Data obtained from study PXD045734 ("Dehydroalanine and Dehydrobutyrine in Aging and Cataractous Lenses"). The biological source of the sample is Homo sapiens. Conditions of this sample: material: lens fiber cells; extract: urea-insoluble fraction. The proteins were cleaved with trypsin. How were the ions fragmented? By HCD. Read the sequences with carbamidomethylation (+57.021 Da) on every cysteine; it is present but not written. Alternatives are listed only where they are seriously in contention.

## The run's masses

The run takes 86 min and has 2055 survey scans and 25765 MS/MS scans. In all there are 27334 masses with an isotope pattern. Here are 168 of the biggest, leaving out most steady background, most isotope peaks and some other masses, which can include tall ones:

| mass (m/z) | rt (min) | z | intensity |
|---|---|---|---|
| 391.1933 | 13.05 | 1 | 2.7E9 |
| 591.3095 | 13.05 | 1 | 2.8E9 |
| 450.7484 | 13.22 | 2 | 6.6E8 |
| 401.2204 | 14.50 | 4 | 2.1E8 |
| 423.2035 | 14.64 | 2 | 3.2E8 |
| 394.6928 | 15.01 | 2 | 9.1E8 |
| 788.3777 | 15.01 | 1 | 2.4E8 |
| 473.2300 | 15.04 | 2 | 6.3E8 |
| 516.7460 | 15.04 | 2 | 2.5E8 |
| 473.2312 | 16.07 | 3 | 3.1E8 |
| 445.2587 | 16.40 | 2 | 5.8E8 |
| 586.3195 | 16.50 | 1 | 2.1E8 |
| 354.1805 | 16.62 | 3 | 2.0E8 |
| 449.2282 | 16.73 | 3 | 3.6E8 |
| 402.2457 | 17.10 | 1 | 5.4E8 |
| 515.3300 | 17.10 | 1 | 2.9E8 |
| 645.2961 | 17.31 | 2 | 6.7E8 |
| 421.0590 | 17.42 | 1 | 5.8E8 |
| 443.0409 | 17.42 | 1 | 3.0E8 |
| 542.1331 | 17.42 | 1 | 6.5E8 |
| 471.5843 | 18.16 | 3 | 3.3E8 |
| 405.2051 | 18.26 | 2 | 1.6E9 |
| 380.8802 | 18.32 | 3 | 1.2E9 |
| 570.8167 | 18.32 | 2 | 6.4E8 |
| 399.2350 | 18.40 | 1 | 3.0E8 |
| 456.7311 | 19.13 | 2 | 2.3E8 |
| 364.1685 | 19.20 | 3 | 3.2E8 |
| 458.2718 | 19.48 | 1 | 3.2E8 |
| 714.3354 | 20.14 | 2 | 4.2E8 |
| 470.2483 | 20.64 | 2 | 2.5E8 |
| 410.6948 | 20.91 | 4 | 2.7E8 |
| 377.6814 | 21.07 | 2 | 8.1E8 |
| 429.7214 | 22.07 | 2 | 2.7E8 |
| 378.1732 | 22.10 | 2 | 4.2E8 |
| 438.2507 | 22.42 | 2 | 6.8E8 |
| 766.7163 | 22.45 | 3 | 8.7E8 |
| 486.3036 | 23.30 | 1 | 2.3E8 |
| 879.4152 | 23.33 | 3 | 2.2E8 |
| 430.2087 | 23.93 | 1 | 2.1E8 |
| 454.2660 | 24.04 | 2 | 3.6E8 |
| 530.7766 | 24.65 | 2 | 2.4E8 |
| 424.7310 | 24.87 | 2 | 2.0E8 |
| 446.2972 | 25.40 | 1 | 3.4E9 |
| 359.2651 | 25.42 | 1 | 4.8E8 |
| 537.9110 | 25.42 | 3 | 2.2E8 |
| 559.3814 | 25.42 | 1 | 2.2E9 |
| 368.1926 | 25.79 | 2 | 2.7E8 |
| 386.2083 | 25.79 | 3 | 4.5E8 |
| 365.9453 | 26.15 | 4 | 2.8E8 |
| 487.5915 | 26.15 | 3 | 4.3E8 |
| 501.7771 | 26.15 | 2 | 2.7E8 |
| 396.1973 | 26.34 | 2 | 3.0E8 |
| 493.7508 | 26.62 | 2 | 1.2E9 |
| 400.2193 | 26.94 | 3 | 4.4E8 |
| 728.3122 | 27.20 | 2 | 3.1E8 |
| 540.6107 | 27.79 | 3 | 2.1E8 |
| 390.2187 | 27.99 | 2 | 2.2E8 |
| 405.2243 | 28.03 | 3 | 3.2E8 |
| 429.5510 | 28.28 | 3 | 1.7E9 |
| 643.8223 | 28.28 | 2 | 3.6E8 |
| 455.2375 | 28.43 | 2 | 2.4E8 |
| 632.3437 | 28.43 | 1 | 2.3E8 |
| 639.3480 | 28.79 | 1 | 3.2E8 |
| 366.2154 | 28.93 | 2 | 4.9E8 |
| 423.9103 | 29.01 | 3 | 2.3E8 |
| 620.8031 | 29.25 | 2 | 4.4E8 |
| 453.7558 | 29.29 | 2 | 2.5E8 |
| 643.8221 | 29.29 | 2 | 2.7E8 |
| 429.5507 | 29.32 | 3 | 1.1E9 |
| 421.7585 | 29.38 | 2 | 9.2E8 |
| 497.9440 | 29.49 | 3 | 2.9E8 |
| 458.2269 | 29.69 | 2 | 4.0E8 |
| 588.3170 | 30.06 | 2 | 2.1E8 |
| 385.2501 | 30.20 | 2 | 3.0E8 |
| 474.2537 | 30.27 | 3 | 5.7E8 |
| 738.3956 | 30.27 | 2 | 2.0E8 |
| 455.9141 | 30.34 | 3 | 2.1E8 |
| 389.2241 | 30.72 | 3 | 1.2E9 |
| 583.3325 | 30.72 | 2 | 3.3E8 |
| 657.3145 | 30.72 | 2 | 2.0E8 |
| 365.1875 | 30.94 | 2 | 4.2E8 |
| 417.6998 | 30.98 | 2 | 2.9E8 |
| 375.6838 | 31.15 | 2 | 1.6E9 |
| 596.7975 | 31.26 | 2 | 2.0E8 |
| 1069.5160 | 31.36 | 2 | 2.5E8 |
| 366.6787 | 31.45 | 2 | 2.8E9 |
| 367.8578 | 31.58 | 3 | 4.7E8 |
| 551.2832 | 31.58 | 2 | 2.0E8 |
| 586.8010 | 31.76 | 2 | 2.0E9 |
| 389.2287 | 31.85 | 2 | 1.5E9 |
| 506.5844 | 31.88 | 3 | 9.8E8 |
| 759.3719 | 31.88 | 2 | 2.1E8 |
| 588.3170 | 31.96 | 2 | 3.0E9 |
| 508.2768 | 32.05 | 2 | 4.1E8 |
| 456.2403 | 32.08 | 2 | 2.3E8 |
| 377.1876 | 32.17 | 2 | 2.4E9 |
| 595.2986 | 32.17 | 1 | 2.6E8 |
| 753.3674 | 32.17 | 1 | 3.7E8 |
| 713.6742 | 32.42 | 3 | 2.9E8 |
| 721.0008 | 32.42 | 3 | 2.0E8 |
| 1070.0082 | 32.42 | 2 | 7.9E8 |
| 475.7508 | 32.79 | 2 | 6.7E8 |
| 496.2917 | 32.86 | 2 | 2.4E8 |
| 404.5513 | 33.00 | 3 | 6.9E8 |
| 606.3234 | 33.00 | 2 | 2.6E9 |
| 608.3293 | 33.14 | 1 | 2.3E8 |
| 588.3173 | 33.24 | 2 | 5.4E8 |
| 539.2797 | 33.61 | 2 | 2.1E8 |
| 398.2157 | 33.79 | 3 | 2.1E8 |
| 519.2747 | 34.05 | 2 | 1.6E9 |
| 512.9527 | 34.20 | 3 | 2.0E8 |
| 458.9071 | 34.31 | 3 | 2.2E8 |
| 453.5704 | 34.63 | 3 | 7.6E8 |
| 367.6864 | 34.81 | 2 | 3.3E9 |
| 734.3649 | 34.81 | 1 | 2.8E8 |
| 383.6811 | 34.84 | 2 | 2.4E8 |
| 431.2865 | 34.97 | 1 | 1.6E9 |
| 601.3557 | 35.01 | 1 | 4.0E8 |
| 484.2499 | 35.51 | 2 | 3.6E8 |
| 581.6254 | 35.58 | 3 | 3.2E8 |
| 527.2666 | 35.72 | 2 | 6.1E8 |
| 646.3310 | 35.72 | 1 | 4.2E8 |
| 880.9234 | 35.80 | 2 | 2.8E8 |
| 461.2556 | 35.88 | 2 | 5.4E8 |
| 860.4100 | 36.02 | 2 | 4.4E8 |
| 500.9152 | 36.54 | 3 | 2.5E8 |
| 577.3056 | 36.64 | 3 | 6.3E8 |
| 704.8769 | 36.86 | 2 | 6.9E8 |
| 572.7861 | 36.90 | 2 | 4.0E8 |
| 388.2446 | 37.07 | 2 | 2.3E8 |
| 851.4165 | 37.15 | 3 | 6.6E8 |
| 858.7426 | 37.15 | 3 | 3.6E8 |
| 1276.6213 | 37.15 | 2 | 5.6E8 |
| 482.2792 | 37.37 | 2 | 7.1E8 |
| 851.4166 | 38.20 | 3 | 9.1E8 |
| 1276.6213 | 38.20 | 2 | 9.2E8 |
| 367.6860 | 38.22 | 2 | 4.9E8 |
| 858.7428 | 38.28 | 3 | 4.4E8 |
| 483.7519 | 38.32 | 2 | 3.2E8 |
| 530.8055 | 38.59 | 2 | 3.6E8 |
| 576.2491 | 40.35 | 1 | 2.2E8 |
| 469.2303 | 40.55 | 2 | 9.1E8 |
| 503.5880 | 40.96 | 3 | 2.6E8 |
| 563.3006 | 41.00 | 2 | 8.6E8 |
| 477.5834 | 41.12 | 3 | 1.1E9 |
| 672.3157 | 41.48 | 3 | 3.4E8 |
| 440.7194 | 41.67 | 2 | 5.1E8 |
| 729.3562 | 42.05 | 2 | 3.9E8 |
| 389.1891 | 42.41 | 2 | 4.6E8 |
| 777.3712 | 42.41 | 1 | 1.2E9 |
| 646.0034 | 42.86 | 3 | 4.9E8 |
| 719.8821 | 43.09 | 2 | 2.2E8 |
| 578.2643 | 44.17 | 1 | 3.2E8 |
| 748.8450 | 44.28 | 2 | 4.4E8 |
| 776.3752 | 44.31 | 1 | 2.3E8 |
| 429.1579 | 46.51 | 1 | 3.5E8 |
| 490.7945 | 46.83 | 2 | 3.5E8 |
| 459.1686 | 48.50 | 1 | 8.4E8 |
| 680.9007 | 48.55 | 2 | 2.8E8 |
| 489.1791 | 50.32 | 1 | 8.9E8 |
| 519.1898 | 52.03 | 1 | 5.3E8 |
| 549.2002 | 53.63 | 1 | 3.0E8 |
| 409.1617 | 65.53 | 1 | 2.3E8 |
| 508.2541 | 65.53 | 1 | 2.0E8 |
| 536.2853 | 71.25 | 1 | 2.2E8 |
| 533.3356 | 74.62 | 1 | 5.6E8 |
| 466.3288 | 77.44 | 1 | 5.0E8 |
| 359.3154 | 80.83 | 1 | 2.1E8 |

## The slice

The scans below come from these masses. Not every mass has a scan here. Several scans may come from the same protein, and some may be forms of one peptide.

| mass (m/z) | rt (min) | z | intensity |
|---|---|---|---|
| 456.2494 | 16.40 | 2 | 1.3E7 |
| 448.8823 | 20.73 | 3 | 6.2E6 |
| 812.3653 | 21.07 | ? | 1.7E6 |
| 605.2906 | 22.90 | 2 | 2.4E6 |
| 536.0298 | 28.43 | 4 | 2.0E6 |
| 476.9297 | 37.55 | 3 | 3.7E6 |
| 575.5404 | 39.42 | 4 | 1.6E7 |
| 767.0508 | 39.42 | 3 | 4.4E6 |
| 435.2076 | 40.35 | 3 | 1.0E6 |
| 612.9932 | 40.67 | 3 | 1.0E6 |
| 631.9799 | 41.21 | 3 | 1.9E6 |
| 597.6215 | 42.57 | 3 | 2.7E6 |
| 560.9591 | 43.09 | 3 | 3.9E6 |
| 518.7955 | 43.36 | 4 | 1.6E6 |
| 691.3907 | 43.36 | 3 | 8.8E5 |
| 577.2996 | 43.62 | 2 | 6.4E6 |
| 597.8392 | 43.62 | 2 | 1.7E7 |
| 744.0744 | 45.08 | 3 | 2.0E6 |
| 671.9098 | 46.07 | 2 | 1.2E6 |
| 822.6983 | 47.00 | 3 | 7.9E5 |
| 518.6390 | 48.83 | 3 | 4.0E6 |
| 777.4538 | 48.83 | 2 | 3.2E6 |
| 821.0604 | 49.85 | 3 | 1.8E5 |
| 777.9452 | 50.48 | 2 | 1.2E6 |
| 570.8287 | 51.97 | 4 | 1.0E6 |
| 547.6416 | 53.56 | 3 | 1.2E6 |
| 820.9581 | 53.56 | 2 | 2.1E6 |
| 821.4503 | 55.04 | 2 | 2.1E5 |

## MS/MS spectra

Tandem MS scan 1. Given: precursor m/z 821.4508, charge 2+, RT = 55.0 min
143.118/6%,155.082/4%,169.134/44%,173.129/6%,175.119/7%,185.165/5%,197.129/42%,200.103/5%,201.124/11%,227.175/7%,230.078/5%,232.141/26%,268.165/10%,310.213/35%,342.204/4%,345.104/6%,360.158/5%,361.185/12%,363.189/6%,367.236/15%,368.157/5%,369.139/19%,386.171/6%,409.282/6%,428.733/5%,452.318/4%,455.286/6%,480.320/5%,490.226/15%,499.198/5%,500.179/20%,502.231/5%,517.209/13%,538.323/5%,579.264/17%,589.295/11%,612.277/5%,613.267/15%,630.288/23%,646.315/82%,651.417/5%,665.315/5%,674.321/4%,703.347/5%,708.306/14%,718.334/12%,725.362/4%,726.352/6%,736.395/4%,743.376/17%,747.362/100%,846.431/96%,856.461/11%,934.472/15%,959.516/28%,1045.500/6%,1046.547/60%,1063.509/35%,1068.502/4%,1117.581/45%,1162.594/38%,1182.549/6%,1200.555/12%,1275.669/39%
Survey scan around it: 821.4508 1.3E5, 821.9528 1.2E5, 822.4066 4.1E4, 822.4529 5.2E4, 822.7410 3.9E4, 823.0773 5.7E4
Labelled peaks:
143.12,a2
268.17,b3
363.19,y3
367.24,b4
480.32,b5
579.26,y5
708.31,y6
736.40,y13^2
934.47,y8
1045.50,y9-18
1063.51,y9
1162.59,y10
1275.67,y11
Best candidate: GLPVLVELLQ(deam)SETDK (confidence 0.99)
From: Splicing regulator ARVCF (ARVCF, O00192)

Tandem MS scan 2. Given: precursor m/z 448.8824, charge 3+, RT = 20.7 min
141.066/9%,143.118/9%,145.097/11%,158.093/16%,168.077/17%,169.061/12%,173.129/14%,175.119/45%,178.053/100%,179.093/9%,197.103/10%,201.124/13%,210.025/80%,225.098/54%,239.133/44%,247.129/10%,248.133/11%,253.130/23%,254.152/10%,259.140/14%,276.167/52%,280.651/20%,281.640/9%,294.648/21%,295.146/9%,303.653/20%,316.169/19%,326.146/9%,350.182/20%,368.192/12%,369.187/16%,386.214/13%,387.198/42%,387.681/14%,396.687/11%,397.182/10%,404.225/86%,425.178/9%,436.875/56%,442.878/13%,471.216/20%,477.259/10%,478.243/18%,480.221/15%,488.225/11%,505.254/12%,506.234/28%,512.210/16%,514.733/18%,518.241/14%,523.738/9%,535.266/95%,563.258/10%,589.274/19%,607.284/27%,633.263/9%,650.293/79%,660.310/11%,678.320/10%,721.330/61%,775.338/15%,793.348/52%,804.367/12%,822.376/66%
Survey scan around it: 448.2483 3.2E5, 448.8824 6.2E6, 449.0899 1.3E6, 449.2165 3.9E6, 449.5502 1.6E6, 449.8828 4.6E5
Labelled peaks:
158.09,a2
168.08,b2-18
169.06,b2-17
173.13,internal-LS-28
175.12,y1
197.10,internal-SH-28
201.12,internal-LS
225.10,internal-SH
253.13,b5-18^2
259.14,y2-17
276.17,y2
303.65,b6-18^2
326.15,internal-SHT
368.19,b4-18
386.21,y3-18
387.20,y3-17
396.69,b8-18^2
397.18,internal-SHTA
404.23,y3
425.18,internal-HTAD
442.88,precursor-18^3
471.22,b9^2
480.22,y8^2
505.25,b5-18
506.23,b5-17
514.73,y9-18^2
518.24,y4-17
523.74,y9^2
535.27,y4
607.28,b6-17
633.26,y5-17
650.29,y5
678.32,b7-17
721.33,y6
793.35,b8-17
804.37,y7-18
822.38,y7
Best candidate: QGLSHTADMQTR (confidence 0.99)
From: Phospholipid-transporting ATPase IB (ATP8A2, Q9NTI2)

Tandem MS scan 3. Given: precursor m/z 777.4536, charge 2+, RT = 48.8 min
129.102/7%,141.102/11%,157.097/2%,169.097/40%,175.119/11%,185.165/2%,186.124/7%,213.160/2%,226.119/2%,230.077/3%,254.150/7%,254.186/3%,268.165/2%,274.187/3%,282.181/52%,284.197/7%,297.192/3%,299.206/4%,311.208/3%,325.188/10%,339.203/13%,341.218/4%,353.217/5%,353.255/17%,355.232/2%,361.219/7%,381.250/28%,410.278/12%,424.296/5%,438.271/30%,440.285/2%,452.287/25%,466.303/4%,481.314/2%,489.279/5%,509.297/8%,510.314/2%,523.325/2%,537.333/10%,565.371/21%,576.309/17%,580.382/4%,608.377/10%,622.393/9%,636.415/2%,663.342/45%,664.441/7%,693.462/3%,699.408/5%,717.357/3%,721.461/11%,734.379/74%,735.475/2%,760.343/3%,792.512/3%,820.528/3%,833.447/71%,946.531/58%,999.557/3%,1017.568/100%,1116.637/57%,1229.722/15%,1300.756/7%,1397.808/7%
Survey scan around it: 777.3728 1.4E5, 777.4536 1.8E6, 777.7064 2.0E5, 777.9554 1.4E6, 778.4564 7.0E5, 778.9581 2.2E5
Labelled peaks:
129.10,a2
141.10,internal-PA-28
157.10,b2
169.10,internal-PA
175.12,y1
185.17,internal-LV-28
213.16,internal-LV
254.15,b3
268.17,internal-VPA
274.19,y2
282.18,internal-PAL
284.20,internal-ALV
297.19,a4
325.19,b4
355.23,internal-ALVA
361.22,y3
381.25,internal-VPAL
410.28,a5
438.27,b5
452.29,internal-PALVA
489.28,y4
565.37,internal-PALVAL
576.31,y5
580.38,a7
608.38,b7
663.34,y6
693.46,a8
699.41,y14^2
717.36,y7-17
721.46,b8
734.38,y7
820.53,b9
833.45,y8
946.53,y9
999.56,y10-18
1017.57,y10
1116.64,y11
1229.72,y12
1300.76,y13
1397.81,y14
Best candidate: GVPALVALVASSQSVR (confidence 0.99)
From: Splicing regulator ARVCF (ARVCF, O00192)

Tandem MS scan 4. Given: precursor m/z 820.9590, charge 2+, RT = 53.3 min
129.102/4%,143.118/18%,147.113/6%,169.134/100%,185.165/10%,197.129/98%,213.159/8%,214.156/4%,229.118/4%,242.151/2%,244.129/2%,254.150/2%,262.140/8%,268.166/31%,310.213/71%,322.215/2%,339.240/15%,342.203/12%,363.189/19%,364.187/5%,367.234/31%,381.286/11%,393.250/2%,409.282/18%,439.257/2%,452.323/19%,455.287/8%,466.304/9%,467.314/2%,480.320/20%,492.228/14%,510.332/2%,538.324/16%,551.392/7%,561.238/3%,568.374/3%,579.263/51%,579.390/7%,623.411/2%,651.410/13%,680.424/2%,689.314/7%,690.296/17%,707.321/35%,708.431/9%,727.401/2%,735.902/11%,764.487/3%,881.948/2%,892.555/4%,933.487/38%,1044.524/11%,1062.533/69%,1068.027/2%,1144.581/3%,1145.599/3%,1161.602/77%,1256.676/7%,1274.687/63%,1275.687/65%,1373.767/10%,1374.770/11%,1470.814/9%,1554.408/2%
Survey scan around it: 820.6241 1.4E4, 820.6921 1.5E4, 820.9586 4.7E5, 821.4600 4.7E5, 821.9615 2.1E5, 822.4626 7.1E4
Against scan 1, this peptide measures about 0.98 Da lighter. Recurring here: that scan's b3, b4, b5, y3 and y5. Moved by the same mass: scan 1's y6 to 707.32, y8 to 933.49, y9 to 1062.53, y10 to 1161.60, y11 to 1274.69.
Labelled peaks:
129.10,y1-18
143.12,a2
147.11,y1
169.13,internal-PV-28
185.17,internal-VL-28
197.13,internal-PV
213.16,internal-VL
214.16,internal-LQ-28
229.12,internal-VE
242.15,internal-LQ
244.13,y2-18
262.14,y2
268.17,b3
310.21,internal-LPV
339.24,a4
342.20,internal-LVE
363.19,y3
367.23,b4
409.28,internal-PVLV
452.32,a5
455.29,internal-LVEL
480.32,b5
492.23,y4
538.32,internal-PVLVE
551.39,a6
579.26,y5
579.39,b6
651.41,internal-PVLVEL
689.31,y6-18
690.30,y6-17
707.32,y6
708.43,b7
727.40,y13-17^2
735.90,y13^2
933.49,y8
1044.52,y9-18
1062.53,y9
1144.58,y10-17
1161.60,y10
1256.68,y11-18
1274.69,y11
1275.69,y11+i
1470.81,y13
Best candidate: GLPVLVELLQSETDK (confidence 0.99)
From: Splicing regulator ARVCF (ARVCF, O00192)

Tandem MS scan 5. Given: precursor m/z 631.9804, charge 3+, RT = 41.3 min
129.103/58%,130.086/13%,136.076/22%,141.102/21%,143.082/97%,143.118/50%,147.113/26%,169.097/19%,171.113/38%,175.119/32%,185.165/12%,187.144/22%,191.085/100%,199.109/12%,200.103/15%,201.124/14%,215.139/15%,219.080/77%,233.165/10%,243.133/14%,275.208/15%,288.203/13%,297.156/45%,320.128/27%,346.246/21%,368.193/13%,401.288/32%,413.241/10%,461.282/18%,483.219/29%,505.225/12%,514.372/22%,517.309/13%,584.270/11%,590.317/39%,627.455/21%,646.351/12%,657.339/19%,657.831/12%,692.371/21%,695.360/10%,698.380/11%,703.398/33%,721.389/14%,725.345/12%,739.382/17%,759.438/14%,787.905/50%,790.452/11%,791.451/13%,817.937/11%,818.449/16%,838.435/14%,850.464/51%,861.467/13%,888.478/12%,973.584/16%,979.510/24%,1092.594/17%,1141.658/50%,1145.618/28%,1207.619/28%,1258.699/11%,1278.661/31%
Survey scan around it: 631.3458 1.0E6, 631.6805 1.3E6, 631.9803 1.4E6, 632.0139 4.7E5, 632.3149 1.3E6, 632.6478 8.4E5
Labelled peaks:
129.10,y1-18
130.09,y1-17
147.11,y1
191.09,a2
219.08,b2
275.21,y2
297.16,internal-PAQ
320.13,b3
346.25,y3
368.19,internal-PAQA
483.22,internal-PAQAD
590.32,y5
703.40,y6
739.38,y13^2
787.91,y14^2
838.44,y15^2
850.46,y7
979.51,y8
1092.59,y9
1207.62,y10
1278.66,y11
Best candidate: SMTPAQADLEFLEN(deam)AKK (confidence 0.98)
From: Protein 4.1 (EPB41, P11171)

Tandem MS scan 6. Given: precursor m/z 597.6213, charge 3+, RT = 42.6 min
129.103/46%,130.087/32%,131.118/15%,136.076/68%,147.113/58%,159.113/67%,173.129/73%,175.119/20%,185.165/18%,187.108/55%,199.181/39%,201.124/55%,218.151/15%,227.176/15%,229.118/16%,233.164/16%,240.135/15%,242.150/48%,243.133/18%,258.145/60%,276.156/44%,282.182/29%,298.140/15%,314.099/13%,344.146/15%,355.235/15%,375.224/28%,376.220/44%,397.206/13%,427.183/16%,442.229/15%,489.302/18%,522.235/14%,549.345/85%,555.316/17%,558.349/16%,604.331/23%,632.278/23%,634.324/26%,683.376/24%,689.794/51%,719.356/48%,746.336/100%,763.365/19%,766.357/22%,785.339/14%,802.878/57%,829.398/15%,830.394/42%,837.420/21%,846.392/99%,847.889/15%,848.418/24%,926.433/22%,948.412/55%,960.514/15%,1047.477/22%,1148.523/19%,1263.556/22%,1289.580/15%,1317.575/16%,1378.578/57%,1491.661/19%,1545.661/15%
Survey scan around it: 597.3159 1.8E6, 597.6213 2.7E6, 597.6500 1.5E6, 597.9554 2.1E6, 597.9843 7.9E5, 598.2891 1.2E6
Labelled peaks:
129.10,y1-18
130.09,y1-17
136.08,immonium Y
147.11,y1
159.11,a2
173.13,internal-SL-28
187.11,b2
199.18,internal-LL-28
201.12,internal-SL
227.18,internal-LL
229.12,internal-LD
258.15,y2-18
276.16,y2
282.18,b3-18
344.15,internal-LDD
375.22,y3
632.28,y10^2
634.32,y5
689.79,y11^2
746.34,y12^2
785.34,y6
802.88,y13^2
846.39,y14^2
948.41,y7
1047.48,y8
1148.52,y9
1263.56,y10
1317.58,b11
1378.58,y11
1491.66,y12
Best candidate: VSLLDDTVYECVVEK with a sodium ion in place of a proton (+21.982 Da) (unlocalised) (confidence 0.90)
From: Protein 4.1 (EPB41, P11171)

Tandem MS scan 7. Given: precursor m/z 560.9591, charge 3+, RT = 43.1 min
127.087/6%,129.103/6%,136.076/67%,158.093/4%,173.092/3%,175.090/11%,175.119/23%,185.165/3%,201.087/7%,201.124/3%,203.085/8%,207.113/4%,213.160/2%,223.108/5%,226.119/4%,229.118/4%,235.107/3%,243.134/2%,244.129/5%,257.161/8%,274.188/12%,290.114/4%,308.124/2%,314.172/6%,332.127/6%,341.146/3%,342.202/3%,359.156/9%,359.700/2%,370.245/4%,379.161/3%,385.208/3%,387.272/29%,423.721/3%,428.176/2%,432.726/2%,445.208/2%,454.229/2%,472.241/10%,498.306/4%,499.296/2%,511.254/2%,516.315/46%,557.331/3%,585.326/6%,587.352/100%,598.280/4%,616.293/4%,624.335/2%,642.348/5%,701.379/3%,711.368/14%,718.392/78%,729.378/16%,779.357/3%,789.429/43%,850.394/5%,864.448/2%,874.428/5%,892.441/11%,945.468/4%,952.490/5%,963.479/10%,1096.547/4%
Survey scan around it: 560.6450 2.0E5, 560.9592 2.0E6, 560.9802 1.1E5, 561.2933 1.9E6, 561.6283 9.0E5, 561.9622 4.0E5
Labelled peaks:
136.08,immonium Y
158.09,y1-17
173.09,internal-AE-28
175.09,internal-AM-28
175.12,y1
185.17,internal-LV-28
201.09,internal-AE
201.12,internal-DL-28
203.09,internal-AM
207.11,internal-YA-28
213.16,internal-LV
226.12,b2-18
229.12,internal-DL
235.11,internal-YA
243.13,internal-EL
244.13,b2
257.16,y2-17
274.19,y2
290.11,internal-GSY-18
308.12,internal-GSY
314.17,internal-AEL
332.13,internal-MAE
341.15,b3-18
342.20,internal-DLI
359.16,b3
359.70,y6^2
370.25,y3-17
379.16,internal-GSYA
387.27,y3
454.23,b4-18
472.24,b4
498.31,y4-18
516.32,y4
557.33,a5
585.33,b5
587.35,y5
624.34,b6-18
642.35,b6
701.38,a7
711.37,b7-18
718.39,y6
729.38,b7
789.43,y7
864.45,a8
874.43,b8-18
892.44,b8
945.47,b9-18
952.49,y8
963.48,b9
1096.55,y10
Best candidate: N(deam)KDLIGSYAMAELVR (confidence 0.99)
From: Splicing regulator ARVCF (ARVCF, O00192)

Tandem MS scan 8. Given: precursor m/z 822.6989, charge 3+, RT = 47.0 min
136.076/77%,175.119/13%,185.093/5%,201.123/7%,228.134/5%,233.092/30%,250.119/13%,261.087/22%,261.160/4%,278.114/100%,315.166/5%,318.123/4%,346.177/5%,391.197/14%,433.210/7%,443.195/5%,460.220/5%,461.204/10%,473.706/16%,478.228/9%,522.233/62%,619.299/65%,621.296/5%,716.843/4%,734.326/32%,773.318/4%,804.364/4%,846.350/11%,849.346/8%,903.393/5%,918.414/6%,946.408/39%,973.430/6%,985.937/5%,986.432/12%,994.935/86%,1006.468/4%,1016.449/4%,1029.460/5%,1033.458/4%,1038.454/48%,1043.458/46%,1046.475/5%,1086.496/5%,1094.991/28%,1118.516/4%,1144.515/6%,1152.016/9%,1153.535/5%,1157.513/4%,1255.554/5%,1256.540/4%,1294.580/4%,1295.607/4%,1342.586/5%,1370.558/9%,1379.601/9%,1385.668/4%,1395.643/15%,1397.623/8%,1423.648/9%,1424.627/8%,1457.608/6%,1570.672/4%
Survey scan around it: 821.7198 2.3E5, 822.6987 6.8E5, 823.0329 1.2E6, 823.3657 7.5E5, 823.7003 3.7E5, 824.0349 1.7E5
Labelled peaks: none
Best candidate: no confident match

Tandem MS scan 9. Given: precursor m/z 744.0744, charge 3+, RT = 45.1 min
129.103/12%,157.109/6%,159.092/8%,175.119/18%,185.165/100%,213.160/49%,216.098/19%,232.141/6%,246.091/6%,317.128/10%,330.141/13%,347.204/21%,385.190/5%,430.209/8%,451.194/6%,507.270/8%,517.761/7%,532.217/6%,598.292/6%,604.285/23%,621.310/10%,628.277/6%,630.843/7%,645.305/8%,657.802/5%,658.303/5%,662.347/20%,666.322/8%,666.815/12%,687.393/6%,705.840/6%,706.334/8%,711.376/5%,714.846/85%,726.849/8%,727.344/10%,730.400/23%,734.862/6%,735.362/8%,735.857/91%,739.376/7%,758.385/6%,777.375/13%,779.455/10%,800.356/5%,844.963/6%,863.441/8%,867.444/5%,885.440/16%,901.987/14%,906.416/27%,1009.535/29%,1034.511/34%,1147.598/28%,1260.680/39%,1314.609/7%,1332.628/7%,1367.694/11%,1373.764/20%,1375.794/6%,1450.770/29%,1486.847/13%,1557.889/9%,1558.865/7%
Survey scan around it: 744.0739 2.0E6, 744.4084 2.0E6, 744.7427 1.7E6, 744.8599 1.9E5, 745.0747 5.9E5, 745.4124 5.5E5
Labelled peaks:
157.11,y1-18
175.12,y1
185.17,a2
213.16,b2
216.10,internal-SQ
246.09,internal-NM
317.13,internal-NMA
330.14,internal-SQN
347.20,y3
430.21,internal-NMAL
517.76,y9^2
630.84,y11^2
662.35,y6
727.34,b7-17
777.38,y7
844.96,y15^2
901.99,y16^2
906.42,y8
1009.54,y18^2
1034.51,y9
1147.60,y10
1260.68,y11
1373.76,y12
1486.85,y13
1557.89,y14
Best candidate: LVSQNMALILLKEDSLDATR (confidence 0.99)
From: Phospholipid-transporting ATPase IB (ATP8A2, Q9NTI2)

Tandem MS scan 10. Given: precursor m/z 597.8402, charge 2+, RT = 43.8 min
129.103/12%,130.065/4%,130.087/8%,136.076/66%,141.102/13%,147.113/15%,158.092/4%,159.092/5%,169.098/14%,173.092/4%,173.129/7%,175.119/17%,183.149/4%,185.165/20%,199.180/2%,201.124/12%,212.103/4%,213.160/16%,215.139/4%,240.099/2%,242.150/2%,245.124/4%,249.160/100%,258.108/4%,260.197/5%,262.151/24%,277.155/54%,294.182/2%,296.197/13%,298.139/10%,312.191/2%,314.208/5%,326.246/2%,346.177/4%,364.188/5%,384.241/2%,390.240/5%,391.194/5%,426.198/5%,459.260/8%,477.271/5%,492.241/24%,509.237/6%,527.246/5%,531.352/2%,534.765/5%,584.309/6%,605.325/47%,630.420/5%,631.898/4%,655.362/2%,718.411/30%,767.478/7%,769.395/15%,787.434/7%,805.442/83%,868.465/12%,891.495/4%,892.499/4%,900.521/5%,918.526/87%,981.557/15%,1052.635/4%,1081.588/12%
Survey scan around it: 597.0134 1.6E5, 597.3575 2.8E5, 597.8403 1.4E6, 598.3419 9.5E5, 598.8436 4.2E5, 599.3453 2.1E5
Labelled peaks:
136.08,immonium Y
158.09,y1-17
173.13,internal-LS-28
175.12,y1
201.12,internal-LS
215.14,internal-LT
245.12,y2-17
249.16,a2
262.15,y2
277.16,b2
296.20,internal-LSL-18
314.21,internal-LSL
346.18,internal-YLS-18
364.19,internal-YLS
390.24,b3
391.19,y3
459.26,b4-18
477.27,b4
492.24,y4
605.33,y5
718.41,y6
787.43,y7-18
805.44,y7
900.52,y8-18
918.53,y8
1081.59,y9
Best candidate: LYLSLLTESR (confidence 0.99)
From: Splicing regulator ARVCF (ARVCF, O00192)

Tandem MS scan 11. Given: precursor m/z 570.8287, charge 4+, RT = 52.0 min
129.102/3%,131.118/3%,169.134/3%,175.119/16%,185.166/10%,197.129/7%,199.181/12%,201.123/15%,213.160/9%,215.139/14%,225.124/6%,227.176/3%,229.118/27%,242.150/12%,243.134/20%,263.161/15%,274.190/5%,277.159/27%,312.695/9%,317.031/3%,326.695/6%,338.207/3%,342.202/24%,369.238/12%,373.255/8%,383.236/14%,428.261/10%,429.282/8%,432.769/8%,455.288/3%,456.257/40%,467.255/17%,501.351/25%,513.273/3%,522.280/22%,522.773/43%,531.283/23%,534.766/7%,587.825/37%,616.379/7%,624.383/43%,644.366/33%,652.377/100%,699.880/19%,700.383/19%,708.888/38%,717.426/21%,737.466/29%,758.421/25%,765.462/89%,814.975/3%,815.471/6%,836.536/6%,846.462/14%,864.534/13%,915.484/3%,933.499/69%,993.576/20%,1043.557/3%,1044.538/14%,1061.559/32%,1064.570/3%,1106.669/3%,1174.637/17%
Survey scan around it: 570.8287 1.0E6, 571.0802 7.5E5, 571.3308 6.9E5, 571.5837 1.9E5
Labelled peaks:
169.13,internal-PV-28
175.12,y1
185.17,internal-VL-28
197.13,internal-PV
199.18,internal-LL-28
201.12,internal-VE-28
213.16,internal-VL
215.14,internal-EL-28
225.12,internal-EL-18
227.18,internal-LL
229.12,internal-VE
242.15,internal-LQ
243.13,internal-EL
274.19,y2
277.16,b5^2
326.70,b6^2
342.20,internal-LVE
373.26,y3
383.24,b7^2
428.26,a4
432.77,b8^2
455.29,internal-LVEL
456.26,b4
467.26,y8^2
501.35,y4
522.28,y9-18^2
522.77,y9-17^2
531.28,y9^2
587.83,y10^2
616.38,y5
624.38,a6
644.37,y11^2
652.38,b6
699.88,y12-18^2
700.38,y12-17^2
708.89,y12^2
717.43,y6
737.47,a7
758.42,y13^2
765.46,b7
836.54,a8
846.46,y7
864.53,b8
915.48,y8-18
933.50,y8
993.58,b9
1043.56,y9-18
1044.54,y9-17
1061.56,y9
1106.67,b10
1174.64,y10
Best candidate: ERGLPVLVELLQSETDKVVR (confidence 0.98)
From: Splicing regulator ARVCF (ARVCF, O00192)

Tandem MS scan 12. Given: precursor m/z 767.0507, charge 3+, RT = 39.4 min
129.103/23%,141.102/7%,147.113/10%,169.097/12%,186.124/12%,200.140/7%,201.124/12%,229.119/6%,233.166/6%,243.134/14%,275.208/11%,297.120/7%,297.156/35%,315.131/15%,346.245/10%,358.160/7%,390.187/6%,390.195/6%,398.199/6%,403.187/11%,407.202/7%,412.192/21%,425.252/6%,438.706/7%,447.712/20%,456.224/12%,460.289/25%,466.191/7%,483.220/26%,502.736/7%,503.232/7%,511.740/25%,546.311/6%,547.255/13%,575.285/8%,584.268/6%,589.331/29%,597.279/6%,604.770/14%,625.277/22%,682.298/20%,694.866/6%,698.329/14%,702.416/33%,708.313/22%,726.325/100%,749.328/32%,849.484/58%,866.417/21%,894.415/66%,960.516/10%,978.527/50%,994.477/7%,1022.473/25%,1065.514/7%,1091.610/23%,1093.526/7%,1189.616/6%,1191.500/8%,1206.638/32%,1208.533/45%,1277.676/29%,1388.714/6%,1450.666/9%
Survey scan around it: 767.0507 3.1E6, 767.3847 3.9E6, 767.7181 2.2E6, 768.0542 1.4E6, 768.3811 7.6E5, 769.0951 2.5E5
Relative to scan 5, this peptide measures about 405.21 Da heavier. Recurring here: that scan's y1, y2 and y3.
Labelled peaks:
129.10,y1-18
141.10,internal-PA-28
147.11,y1
169.10,internal-PA
200.14,internal-AK
201.12,internal-DL-28
229.12,internal-DL
243.13,internal-LE
275.21,y2
297.16,internal-PAQ
315.13,internal-QAD
346.25,y3
358.16,internal-DLE
403.19,b7-18^2
407.20,b3
412.19,b7^2
438.71,b8-18^2
447.71,b8^2
460.29,y4
483.22,internal-PAQAD
502.74,b9-18^2
503.23,b9-17^2
511.74,b9^2
546.31,y9^2
547.26,b10^2
589.33,y5
597.28,a5
604.77,b11^2
625.28,b5
698.33,a6
702.42,y6
708.31,b6-18
726.33,b6
849.48,y7
866.42,a8
894.42,b8
960.52,y8-18
978.53,y8
994.48,a9
1022.47,b9
1091.61,y9
1189.62,y10-17
1191.50,b11-17
1206.64,y10
1208.53,b11
1277.68,y11
1388.71,y12-17
1450.67,b13
Best candidate: SYRSMTPAQADLEFLENAKK (confidence 0.99)
From: Protein 4.1 (EPB41, P11171)

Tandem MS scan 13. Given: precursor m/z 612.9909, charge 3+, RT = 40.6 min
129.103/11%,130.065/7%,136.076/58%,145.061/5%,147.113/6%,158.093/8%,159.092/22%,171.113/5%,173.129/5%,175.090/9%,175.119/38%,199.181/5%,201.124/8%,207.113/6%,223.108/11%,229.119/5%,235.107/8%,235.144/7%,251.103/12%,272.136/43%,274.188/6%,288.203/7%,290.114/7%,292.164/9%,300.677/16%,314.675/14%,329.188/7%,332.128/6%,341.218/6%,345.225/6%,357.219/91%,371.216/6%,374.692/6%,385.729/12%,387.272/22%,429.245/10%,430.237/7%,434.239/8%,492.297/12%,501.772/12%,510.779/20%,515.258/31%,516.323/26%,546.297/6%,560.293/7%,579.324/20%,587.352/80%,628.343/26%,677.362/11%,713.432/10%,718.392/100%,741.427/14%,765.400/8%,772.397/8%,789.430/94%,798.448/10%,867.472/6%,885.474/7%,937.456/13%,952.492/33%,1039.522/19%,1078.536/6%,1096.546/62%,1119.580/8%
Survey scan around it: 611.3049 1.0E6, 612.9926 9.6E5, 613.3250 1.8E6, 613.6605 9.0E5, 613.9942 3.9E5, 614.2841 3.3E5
Compared with scan 7, the neutral mass is about 156.10 Da heavier. The peaks in common include that scan's y1, y2, y3, y5, y6, y7, y8 and y10. Shifted by that mass: scan 7's b3 to 515.26 (b4 here), b4 to 628.34 (b5 here), b5 to 741.43 (b6 here), b6 to 798.45 (b7 here), b7 to 885.47 (b8 here).
Labelled peaks:
136.08,immonium Y
145.06,internal-GS
158.09,y1-17
171.11,internal-IG
175.12,y1
201.12,internal-DL-28
207.11,internal-YA-28
223.11,internal-SY-28
229.12,internal-DL
235.11,internal-YA
251.10,internal-SY
272.14,b2
274.19,y2
314.68,b5^2
332.13,internal-MAE
371.22,b6^2
387.27,y3
434.24,b8-18^2
515.26,b4
560.29,b10^2
587.35,y5
628.34,b5
713.43,a6
718.39,y6
741.43,b6
772.40,y7-17
789.43,y7
798.45,b7
867.47,b8-18
885.47,b8
952.49,y8
1039.52,y9
1078.54,y10-18
1096.55,y10
1119.58,b10
Best candidate: RN(deam)KDLIGSYAMAELVR (confidence 0.90)
From: Splicing regulator ARVCF (ARVCF, O00192)

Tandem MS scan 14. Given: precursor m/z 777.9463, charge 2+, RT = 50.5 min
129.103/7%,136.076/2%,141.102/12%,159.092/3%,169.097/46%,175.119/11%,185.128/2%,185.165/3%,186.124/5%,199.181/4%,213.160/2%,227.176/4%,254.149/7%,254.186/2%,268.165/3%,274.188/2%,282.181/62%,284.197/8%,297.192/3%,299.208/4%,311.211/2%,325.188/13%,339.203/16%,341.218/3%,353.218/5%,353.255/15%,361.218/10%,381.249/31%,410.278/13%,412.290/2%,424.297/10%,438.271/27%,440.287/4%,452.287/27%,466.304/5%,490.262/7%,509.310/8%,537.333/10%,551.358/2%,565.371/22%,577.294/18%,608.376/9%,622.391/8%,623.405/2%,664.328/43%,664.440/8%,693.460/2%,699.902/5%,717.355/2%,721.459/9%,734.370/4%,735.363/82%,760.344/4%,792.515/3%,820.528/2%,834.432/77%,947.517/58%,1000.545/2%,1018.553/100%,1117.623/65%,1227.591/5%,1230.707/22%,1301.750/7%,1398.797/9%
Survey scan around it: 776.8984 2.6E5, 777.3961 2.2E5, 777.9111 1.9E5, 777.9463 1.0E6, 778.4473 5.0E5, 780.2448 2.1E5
Relative to scan 3, the neutral mass is about 0.99 Da heavier. The peaks in common include that scan's b4, b5, b7, b8, b9, y1, y2 and y3. Shifted by that mass: that scan's y4 to 490.26, y5 to 577.29, y6 to 664.33, y7 to 735.36, y8 to 834.43.
Labelled peaks:
129.10,a2
141.10,internal-PA-28
169.10,internal-PA
175.12,y1
185.13,internal-AL
185.17,internal-LV-28
213.16,internal-LV
254.15,b3
268.17,internal-VPA
274.19,y2
282.18,internal-PAL
284.20,internal-ALV
297.19,a4
325.19,b4
361.22,y3
381.25,internal-VPAL
410.28,a5
438.27,b5
452.29,internal-PALVA
490.26,y4
565.37,internal-PALVAL
577.29,y5
608.38,b7
664.33,y6
699.90,y14^2
717.36,y7-18
721.46,b8
735.36,y7
820.53,b9
834.43,y8
947.52,y9
1000.55,y10-18
1018.55,y10
1117.62,y11
1230.71,y12
1301.75,y13
1398.80,y14
Best candidate: GVPALVALVASSQ(deam)SVR (confidence 0.99)
From: Splicing regulator ARVCF (ARVCF, O00192)

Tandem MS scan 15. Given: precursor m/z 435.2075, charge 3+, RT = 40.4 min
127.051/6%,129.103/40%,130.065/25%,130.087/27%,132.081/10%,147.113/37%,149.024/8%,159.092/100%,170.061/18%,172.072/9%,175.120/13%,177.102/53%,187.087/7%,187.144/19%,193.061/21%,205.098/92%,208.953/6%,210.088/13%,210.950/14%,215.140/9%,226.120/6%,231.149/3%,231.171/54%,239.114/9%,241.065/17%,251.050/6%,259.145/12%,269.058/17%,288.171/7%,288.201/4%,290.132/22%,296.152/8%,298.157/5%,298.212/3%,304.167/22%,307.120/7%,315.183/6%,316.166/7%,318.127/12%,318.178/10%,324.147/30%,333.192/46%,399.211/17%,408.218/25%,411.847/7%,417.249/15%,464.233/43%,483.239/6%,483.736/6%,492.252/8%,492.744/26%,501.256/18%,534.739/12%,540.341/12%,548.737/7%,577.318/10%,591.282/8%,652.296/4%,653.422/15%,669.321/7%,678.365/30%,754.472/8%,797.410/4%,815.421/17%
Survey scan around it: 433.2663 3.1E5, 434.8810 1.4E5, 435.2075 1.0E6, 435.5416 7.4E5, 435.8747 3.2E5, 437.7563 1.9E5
Labelled peaks:
129.10,y1-18
130.09,y1-17
147.11,y1
159.09,immonium W
172.07,b2
315.18,y2-18
316.17,y2-17
333.19,y2
399.21,y6-18^2
408.22,y6^2
464.23,y3
483.24,internal-HTIM
492.25,y7-18^2
492.74,y7-17^2
501.26,y7^2
577.32,y4
678.37,y5
797.41,y6-18
815.42,y6
Best candidate: NGMWHTIMWK (confidence 0.99)
From: Phospholipid-transporting ATPase IB (ATP8A2, Q9NTI2)

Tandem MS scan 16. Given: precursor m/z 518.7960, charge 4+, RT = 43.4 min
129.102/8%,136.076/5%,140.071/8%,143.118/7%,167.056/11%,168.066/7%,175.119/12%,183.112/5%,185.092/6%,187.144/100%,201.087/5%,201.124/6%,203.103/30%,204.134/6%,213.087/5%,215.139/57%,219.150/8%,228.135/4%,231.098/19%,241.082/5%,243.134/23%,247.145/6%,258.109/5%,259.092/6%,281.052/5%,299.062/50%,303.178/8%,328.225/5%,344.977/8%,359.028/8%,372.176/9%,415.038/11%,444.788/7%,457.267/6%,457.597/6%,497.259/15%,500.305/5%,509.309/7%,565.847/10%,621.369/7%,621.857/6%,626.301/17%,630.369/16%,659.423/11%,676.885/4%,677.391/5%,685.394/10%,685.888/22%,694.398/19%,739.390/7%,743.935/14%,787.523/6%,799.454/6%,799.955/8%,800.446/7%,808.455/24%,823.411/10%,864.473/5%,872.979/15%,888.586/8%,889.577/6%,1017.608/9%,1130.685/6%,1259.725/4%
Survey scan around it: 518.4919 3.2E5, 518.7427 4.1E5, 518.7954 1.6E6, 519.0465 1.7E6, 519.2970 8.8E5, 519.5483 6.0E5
Labelled peaks:
129.10,y1-18
187.14,a2
203.10,internal-ET-28
204.13,y2
213.09,internal-ET-18
215.14,b2
228.14,internal-VQ
231.10,internal-ET
241.08,internal-EE-18
243.13,internal-LE
258.11,internal-QE
259.09,internal-EE
328.23,b3
372.18,internal-LEE
444.79,y8^2
457.27,b4
500.31,y9-18^2
509.31,y9^2
565.85,y10^2
621.37,y11-18^2
621.86,y11-17^2
630.37,y11^2
659.42,y6
685.39,y12-18^2
685.89,y12-17^2
694.40,y12^2
743.94,y13^2
787.52,y7
799.45,y14-18^2
799.96,y14-17^2
808.46,y14^2
864.47,y15-17^2
872.98,y15^2
1017.61,y9
1130.69,y10
1259.73,y11
Best candidate: TLLEEVQELETKSRVLGK (confidence 0.99)
From: Phospholipid-transporting ATPase IB (ATP8A2, Q9NTI2)

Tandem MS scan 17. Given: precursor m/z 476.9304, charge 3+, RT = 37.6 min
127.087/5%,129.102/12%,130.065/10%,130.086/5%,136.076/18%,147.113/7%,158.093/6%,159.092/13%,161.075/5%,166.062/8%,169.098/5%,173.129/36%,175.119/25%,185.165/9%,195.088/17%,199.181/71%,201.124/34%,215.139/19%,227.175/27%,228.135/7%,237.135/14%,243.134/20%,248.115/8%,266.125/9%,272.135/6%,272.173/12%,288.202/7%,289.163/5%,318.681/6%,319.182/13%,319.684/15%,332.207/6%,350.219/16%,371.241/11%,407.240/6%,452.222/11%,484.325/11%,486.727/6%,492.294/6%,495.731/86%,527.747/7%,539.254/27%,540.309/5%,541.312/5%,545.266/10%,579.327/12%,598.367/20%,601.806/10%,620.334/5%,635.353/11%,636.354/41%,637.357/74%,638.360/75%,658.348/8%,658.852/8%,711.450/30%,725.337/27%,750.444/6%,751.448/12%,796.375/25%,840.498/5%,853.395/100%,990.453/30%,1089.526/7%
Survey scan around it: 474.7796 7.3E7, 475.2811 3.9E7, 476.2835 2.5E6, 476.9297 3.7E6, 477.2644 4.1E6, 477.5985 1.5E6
Labelled peaks:
136.08,immonium Y
158.09,y1-17
159.09,immonium W
175.12,y1
195.09,internal-HG
199.18,a2
227.18,b2
237.14,internal-VH
266.13,internal-HGA
272.14,y2-17
289.16,y2
350.22,internal-LVH
407.24,internal-LVHG
452.22,y3
486.73,y8-18^2
495.73,y8^2
539.25,y4
545.27,y9^2
601.81,y10^2
658.35,y11^2
658.85,y11^2+i
725.34,y5
796.38,y6
853.40,y7
990.45,y8
1089.53,y9
Best candidate: LLLVHGAWSYNR (confidence 0.99)
From: Phospholipid-transporting ATPase IB (ATP8A2, Q9NTI2)

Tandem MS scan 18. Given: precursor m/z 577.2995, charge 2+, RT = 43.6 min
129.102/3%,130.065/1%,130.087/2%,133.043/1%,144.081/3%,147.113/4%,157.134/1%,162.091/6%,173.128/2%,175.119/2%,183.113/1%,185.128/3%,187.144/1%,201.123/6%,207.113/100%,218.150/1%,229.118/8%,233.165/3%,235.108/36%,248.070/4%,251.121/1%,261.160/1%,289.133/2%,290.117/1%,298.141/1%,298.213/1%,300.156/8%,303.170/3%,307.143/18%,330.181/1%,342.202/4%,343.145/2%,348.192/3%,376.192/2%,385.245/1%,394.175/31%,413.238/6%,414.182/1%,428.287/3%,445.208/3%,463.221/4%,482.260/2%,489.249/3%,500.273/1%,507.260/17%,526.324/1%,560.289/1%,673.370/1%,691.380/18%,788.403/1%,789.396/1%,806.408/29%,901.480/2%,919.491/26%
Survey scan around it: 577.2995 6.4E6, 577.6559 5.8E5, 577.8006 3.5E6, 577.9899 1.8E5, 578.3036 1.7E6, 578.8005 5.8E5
Labelled peaks:
129.10,y1-18
130.09,y1-17
133.04,immonium C(cam)
147.11,y1
157.13,internal-LA-28
173.13,internal-LS-28
183.11,internal-LS-18
185.13,internal-LA
201.12,internal-LS
207.11,a2
229.12,internal-LD
233.17,internal-FL-28
235.11,b2
248.07,internal-SC
261.16,internal-FL
289.13,y2-18
290.12,y2-17
298.21,internal-LAL
300.16,internal-DLA
307.14,y2
330.18,b3-18
342.20,internal-LDL
348.19,b3
385.25,internal-LALS
394.18,y3
413.24,internal-LDLA
445.21,b4-18
463.22,b4
489.25,y4-18
507.26,y4
560.29,y5-18
673.37,y6-18
691.38,y6
788.40,y7-18
806.41,y7
901.48,y8-18
919.49,y8
Best candidate: SFLDLALSCK (confidence 0.99)
From: Phospholipid-transporting ATPase IB (ATP8A2, Q9NTI2)

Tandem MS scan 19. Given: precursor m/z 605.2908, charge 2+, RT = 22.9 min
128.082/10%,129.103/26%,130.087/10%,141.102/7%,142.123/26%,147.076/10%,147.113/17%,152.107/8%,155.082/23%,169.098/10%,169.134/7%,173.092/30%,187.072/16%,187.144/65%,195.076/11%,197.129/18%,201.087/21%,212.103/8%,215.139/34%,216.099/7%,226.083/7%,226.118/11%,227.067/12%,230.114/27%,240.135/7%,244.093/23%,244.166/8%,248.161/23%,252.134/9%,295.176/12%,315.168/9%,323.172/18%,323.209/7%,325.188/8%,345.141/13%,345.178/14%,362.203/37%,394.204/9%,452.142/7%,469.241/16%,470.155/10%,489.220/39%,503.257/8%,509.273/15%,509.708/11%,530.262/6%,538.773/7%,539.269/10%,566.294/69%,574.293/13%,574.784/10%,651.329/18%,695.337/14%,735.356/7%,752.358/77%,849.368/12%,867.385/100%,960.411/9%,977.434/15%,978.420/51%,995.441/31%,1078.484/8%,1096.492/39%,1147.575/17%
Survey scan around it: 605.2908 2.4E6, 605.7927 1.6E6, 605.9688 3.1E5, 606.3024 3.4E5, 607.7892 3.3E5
Labelled peaks:
129.10,y1-18
130.09,y1-17
147.11,y1
187.07,internal-GE
187.14,a2
197.13,b2-18
212.10,internal-TQ-18
215.14,b2
216.10,internal-NT
230.11,internal-TQ
244.09,internal-QN(deam)
248.16,y2
325.19,b3-18
345.14,internal-TQN(deam)
345.18,y3-17
362.20,y3
489.22,y9-18^2
509.27,y4
566.29,y5
695.34,y6
752.36,y7
849.37,y8-18
867.39,y8
977.43,y9-18
978.42,y9-17
995.44,y9
1078.48,y10-18
1096.49,y10
Best candidate: ITQN(deam)GEGFNTK (confidence 0.99)
From: Phospholipid-transporting ATPase IB (ATP8A2, Q9NTI2)

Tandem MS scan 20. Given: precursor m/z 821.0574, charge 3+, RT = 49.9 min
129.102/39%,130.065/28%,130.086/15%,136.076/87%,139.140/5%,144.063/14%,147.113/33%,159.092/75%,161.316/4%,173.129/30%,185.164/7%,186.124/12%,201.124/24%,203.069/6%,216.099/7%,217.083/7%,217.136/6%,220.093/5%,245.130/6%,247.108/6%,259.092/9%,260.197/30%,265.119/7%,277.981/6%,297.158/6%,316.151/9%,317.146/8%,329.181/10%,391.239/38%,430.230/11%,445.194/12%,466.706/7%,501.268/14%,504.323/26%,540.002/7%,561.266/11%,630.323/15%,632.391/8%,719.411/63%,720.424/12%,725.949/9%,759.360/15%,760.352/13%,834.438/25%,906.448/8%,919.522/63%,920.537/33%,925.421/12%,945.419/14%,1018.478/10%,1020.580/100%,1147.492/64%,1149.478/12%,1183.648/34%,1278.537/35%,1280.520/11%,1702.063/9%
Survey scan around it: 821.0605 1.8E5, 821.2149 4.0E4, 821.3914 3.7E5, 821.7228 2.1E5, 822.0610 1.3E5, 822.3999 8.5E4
Labelled peaks:
129.10,y1-18
130.09,y1-17
136.08,immonium Y
147.11,y1
159.09,immonium W
173.13,internal-TV-28
186.12,b2
201.12,internal-TV
203.07,internal-SD
216.10,internal-SQ
217.08,internal-SE
217.14,internal-LM-28
245.13,internal-LM
247.11,internal-YT-18
259.09,internal-EE
260.20,y2
265.12,internal-YT
316.15,internal-SEV
317.15,internal-TSQ
329.18,internal-SQL
391.24,y3
430.23,internal-TSQL
445.19,internal-SEVE
501.27,b5
504.32,y4
632.39,y5
719.41,y6
759.36,b7
919.52,y8
945.42,b8
1020.58,y9
1147.49,b10
1183.65,y10
1278.54,b11
Best candidate: GKSEVEEWSDMYTVTSQLMLK (confidence 0.99)
From: Cell adhesion molecule 1 (CADM1, Q9BY67)

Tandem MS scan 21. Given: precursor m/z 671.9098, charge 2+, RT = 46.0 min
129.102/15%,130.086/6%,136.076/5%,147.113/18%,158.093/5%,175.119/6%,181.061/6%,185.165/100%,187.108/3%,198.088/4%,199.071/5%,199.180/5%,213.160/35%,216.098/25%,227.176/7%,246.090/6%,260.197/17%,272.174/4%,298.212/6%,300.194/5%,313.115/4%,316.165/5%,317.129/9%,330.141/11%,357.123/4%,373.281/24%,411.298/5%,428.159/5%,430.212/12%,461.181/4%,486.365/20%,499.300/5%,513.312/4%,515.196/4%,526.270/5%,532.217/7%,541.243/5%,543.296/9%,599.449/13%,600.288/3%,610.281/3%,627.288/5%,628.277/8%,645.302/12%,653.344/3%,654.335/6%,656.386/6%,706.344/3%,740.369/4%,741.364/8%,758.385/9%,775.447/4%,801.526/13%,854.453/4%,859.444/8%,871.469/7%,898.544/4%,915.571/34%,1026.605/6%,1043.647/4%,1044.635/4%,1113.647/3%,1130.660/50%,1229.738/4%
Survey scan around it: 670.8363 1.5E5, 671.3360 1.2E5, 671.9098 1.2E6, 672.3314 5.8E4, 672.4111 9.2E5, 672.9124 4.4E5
Compared with scan 9, the neutral mass is about 887.40 Da lighter. The peaks in common include that scan's b2. Shifted by that mass: scan 9's y9 to 147.11 (y1 here), y10 to 260.20 (y2 here), y11 to 373.28 (y3 here), y12 to 486.37 (y4 here), y13 to 599.45 (y5 here).
Labelled peaks:
129.10,y1-18
130.09,y1-17
147.11,y1
185.17,a2
187.11,internal-VS
198.09,internal-SQ-18
199.18,internal-LI-28
213.16,b2
216.10,internal-SQ
227.18,internal-LI
246.09,internal-NM
260.20,y2
298.21,internal-ALI
300.19,b3
317.13,internal-NMA
330.14,internal-SQN
373.28,y3
411.30,internal-ALIL
430.21,internal-NMAL
461.18,internal-SQNM
486.37,y4
599.45,y5
801.53,y7
898.54,y8-17
915.57,y8
1026.61,y9-17
1130.66,y10
1229.74,y11
Best candidate: LVSQNMALILLK (confidence 0.99)
From: Phospholipid-transporting ATPase IB (ATP8A2, Q9NTI2)

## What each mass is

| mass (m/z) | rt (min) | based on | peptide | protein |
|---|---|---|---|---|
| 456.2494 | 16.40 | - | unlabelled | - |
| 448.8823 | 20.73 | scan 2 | QGLSHTADMQTR | ATP8A2 |
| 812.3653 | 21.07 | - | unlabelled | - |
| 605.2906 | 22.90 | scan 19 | ITQN(deam)GEGFNTK | ATP8A2 |
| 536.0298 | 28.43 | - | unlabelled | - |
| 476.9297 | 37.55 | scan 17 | LLLVHGAWSYNR | ATP8A2 |
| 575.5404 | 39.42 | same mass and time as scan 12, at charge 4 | SYRSMTPAQADLEFLENAKK | EPB41 |
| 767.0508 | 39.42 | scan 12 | SYRSMTPAQADLEFLENAKK | EPB41 |
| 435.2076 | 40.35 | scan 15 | NGMWHTIMWK | ATP8A2 |
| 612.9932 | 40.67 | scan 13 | RN(deam)KDLIGSYAMAELVR | ARVCF |
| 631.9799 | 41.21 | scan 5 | SMTPAQADLEFLEN(deam)AKK | EPB41 |
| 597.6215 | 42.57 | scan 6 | VSLLDDTVYECVVEK and a sodium ion in place of a proton (+21.982 Da), position not fixed by the fragments | EPB41 |
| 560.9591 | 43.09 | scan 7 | N(deam)KDLIGSYAMAELVR | ARVCF |
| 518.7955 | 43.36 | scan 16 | TLLEEVQELETKSRVLGK | ATP8A2 |
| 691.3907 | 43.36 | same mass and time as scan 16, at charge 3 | TLLEEVQELETKSRVLGK | ATP8A2 |
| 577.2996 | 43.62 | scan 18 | SFLDLALSCK | ATP8A2 |
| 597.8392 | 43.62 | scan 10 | LYLSLLTESR | ARVCF |
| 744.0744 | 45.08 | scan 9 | LVSQNMALILLKEDSLDATR | ATP8A2 |
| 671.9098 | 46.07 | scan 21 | LVSQNMALILLK | ATP8A2 |
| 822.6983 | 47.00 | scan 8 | unlabelled | - |
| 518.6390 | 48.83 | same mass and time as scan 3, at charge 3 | GVPALVALVASSQSVR | ARVCF |
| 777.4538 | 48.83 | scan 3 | GVPALVALVASSQSVR | ARVCF |
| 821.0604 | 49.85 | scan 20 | GKSEVEEWSDMYTVTSQLMLK | CADM1 |
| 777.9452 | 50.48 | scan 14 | GVPALVALVASSQ(deam)SVR | ARVCF |
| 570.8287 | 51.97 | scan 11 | ERGLPVLVELLQSETDKVVR | ARVCF |
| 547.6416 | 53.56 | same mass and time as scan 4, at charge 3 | GLPVLVELLQSETDK | ARVCF |
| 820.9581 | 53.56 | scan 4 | GLPVLVELLQSETDK | ARVCF |
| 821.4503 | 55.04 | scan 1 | GLPVLVELLQ(deam)SETDK | ARVCF |

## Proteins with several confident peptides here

- Scans 1, 3, 4, 7, 10, 11, 13 and 14: 6 peptides of Splicing regulator ARVCF (ARVCF, O00192). These scans cover residues 666-675, 708-727, 741-756 and 802-817 of its 962 residues.
- Scans 2, 9, 15, 16, 17, 18, 19 and 21: 8 peptides of Phospholipid-transporting ATPase IB (ATP8A2, Q9NTI2). These scans cover residues 159-168, 217-228, 721-740, 780-789, 863-874, 949-959 and 1099-1116 of its 1188 residues.
- Scans 5, 6 and 12: 3 peptides of Protein 4.1 (EPB41, P11171). These scans cover residues 214-228 and 373-392 of its 864 residues.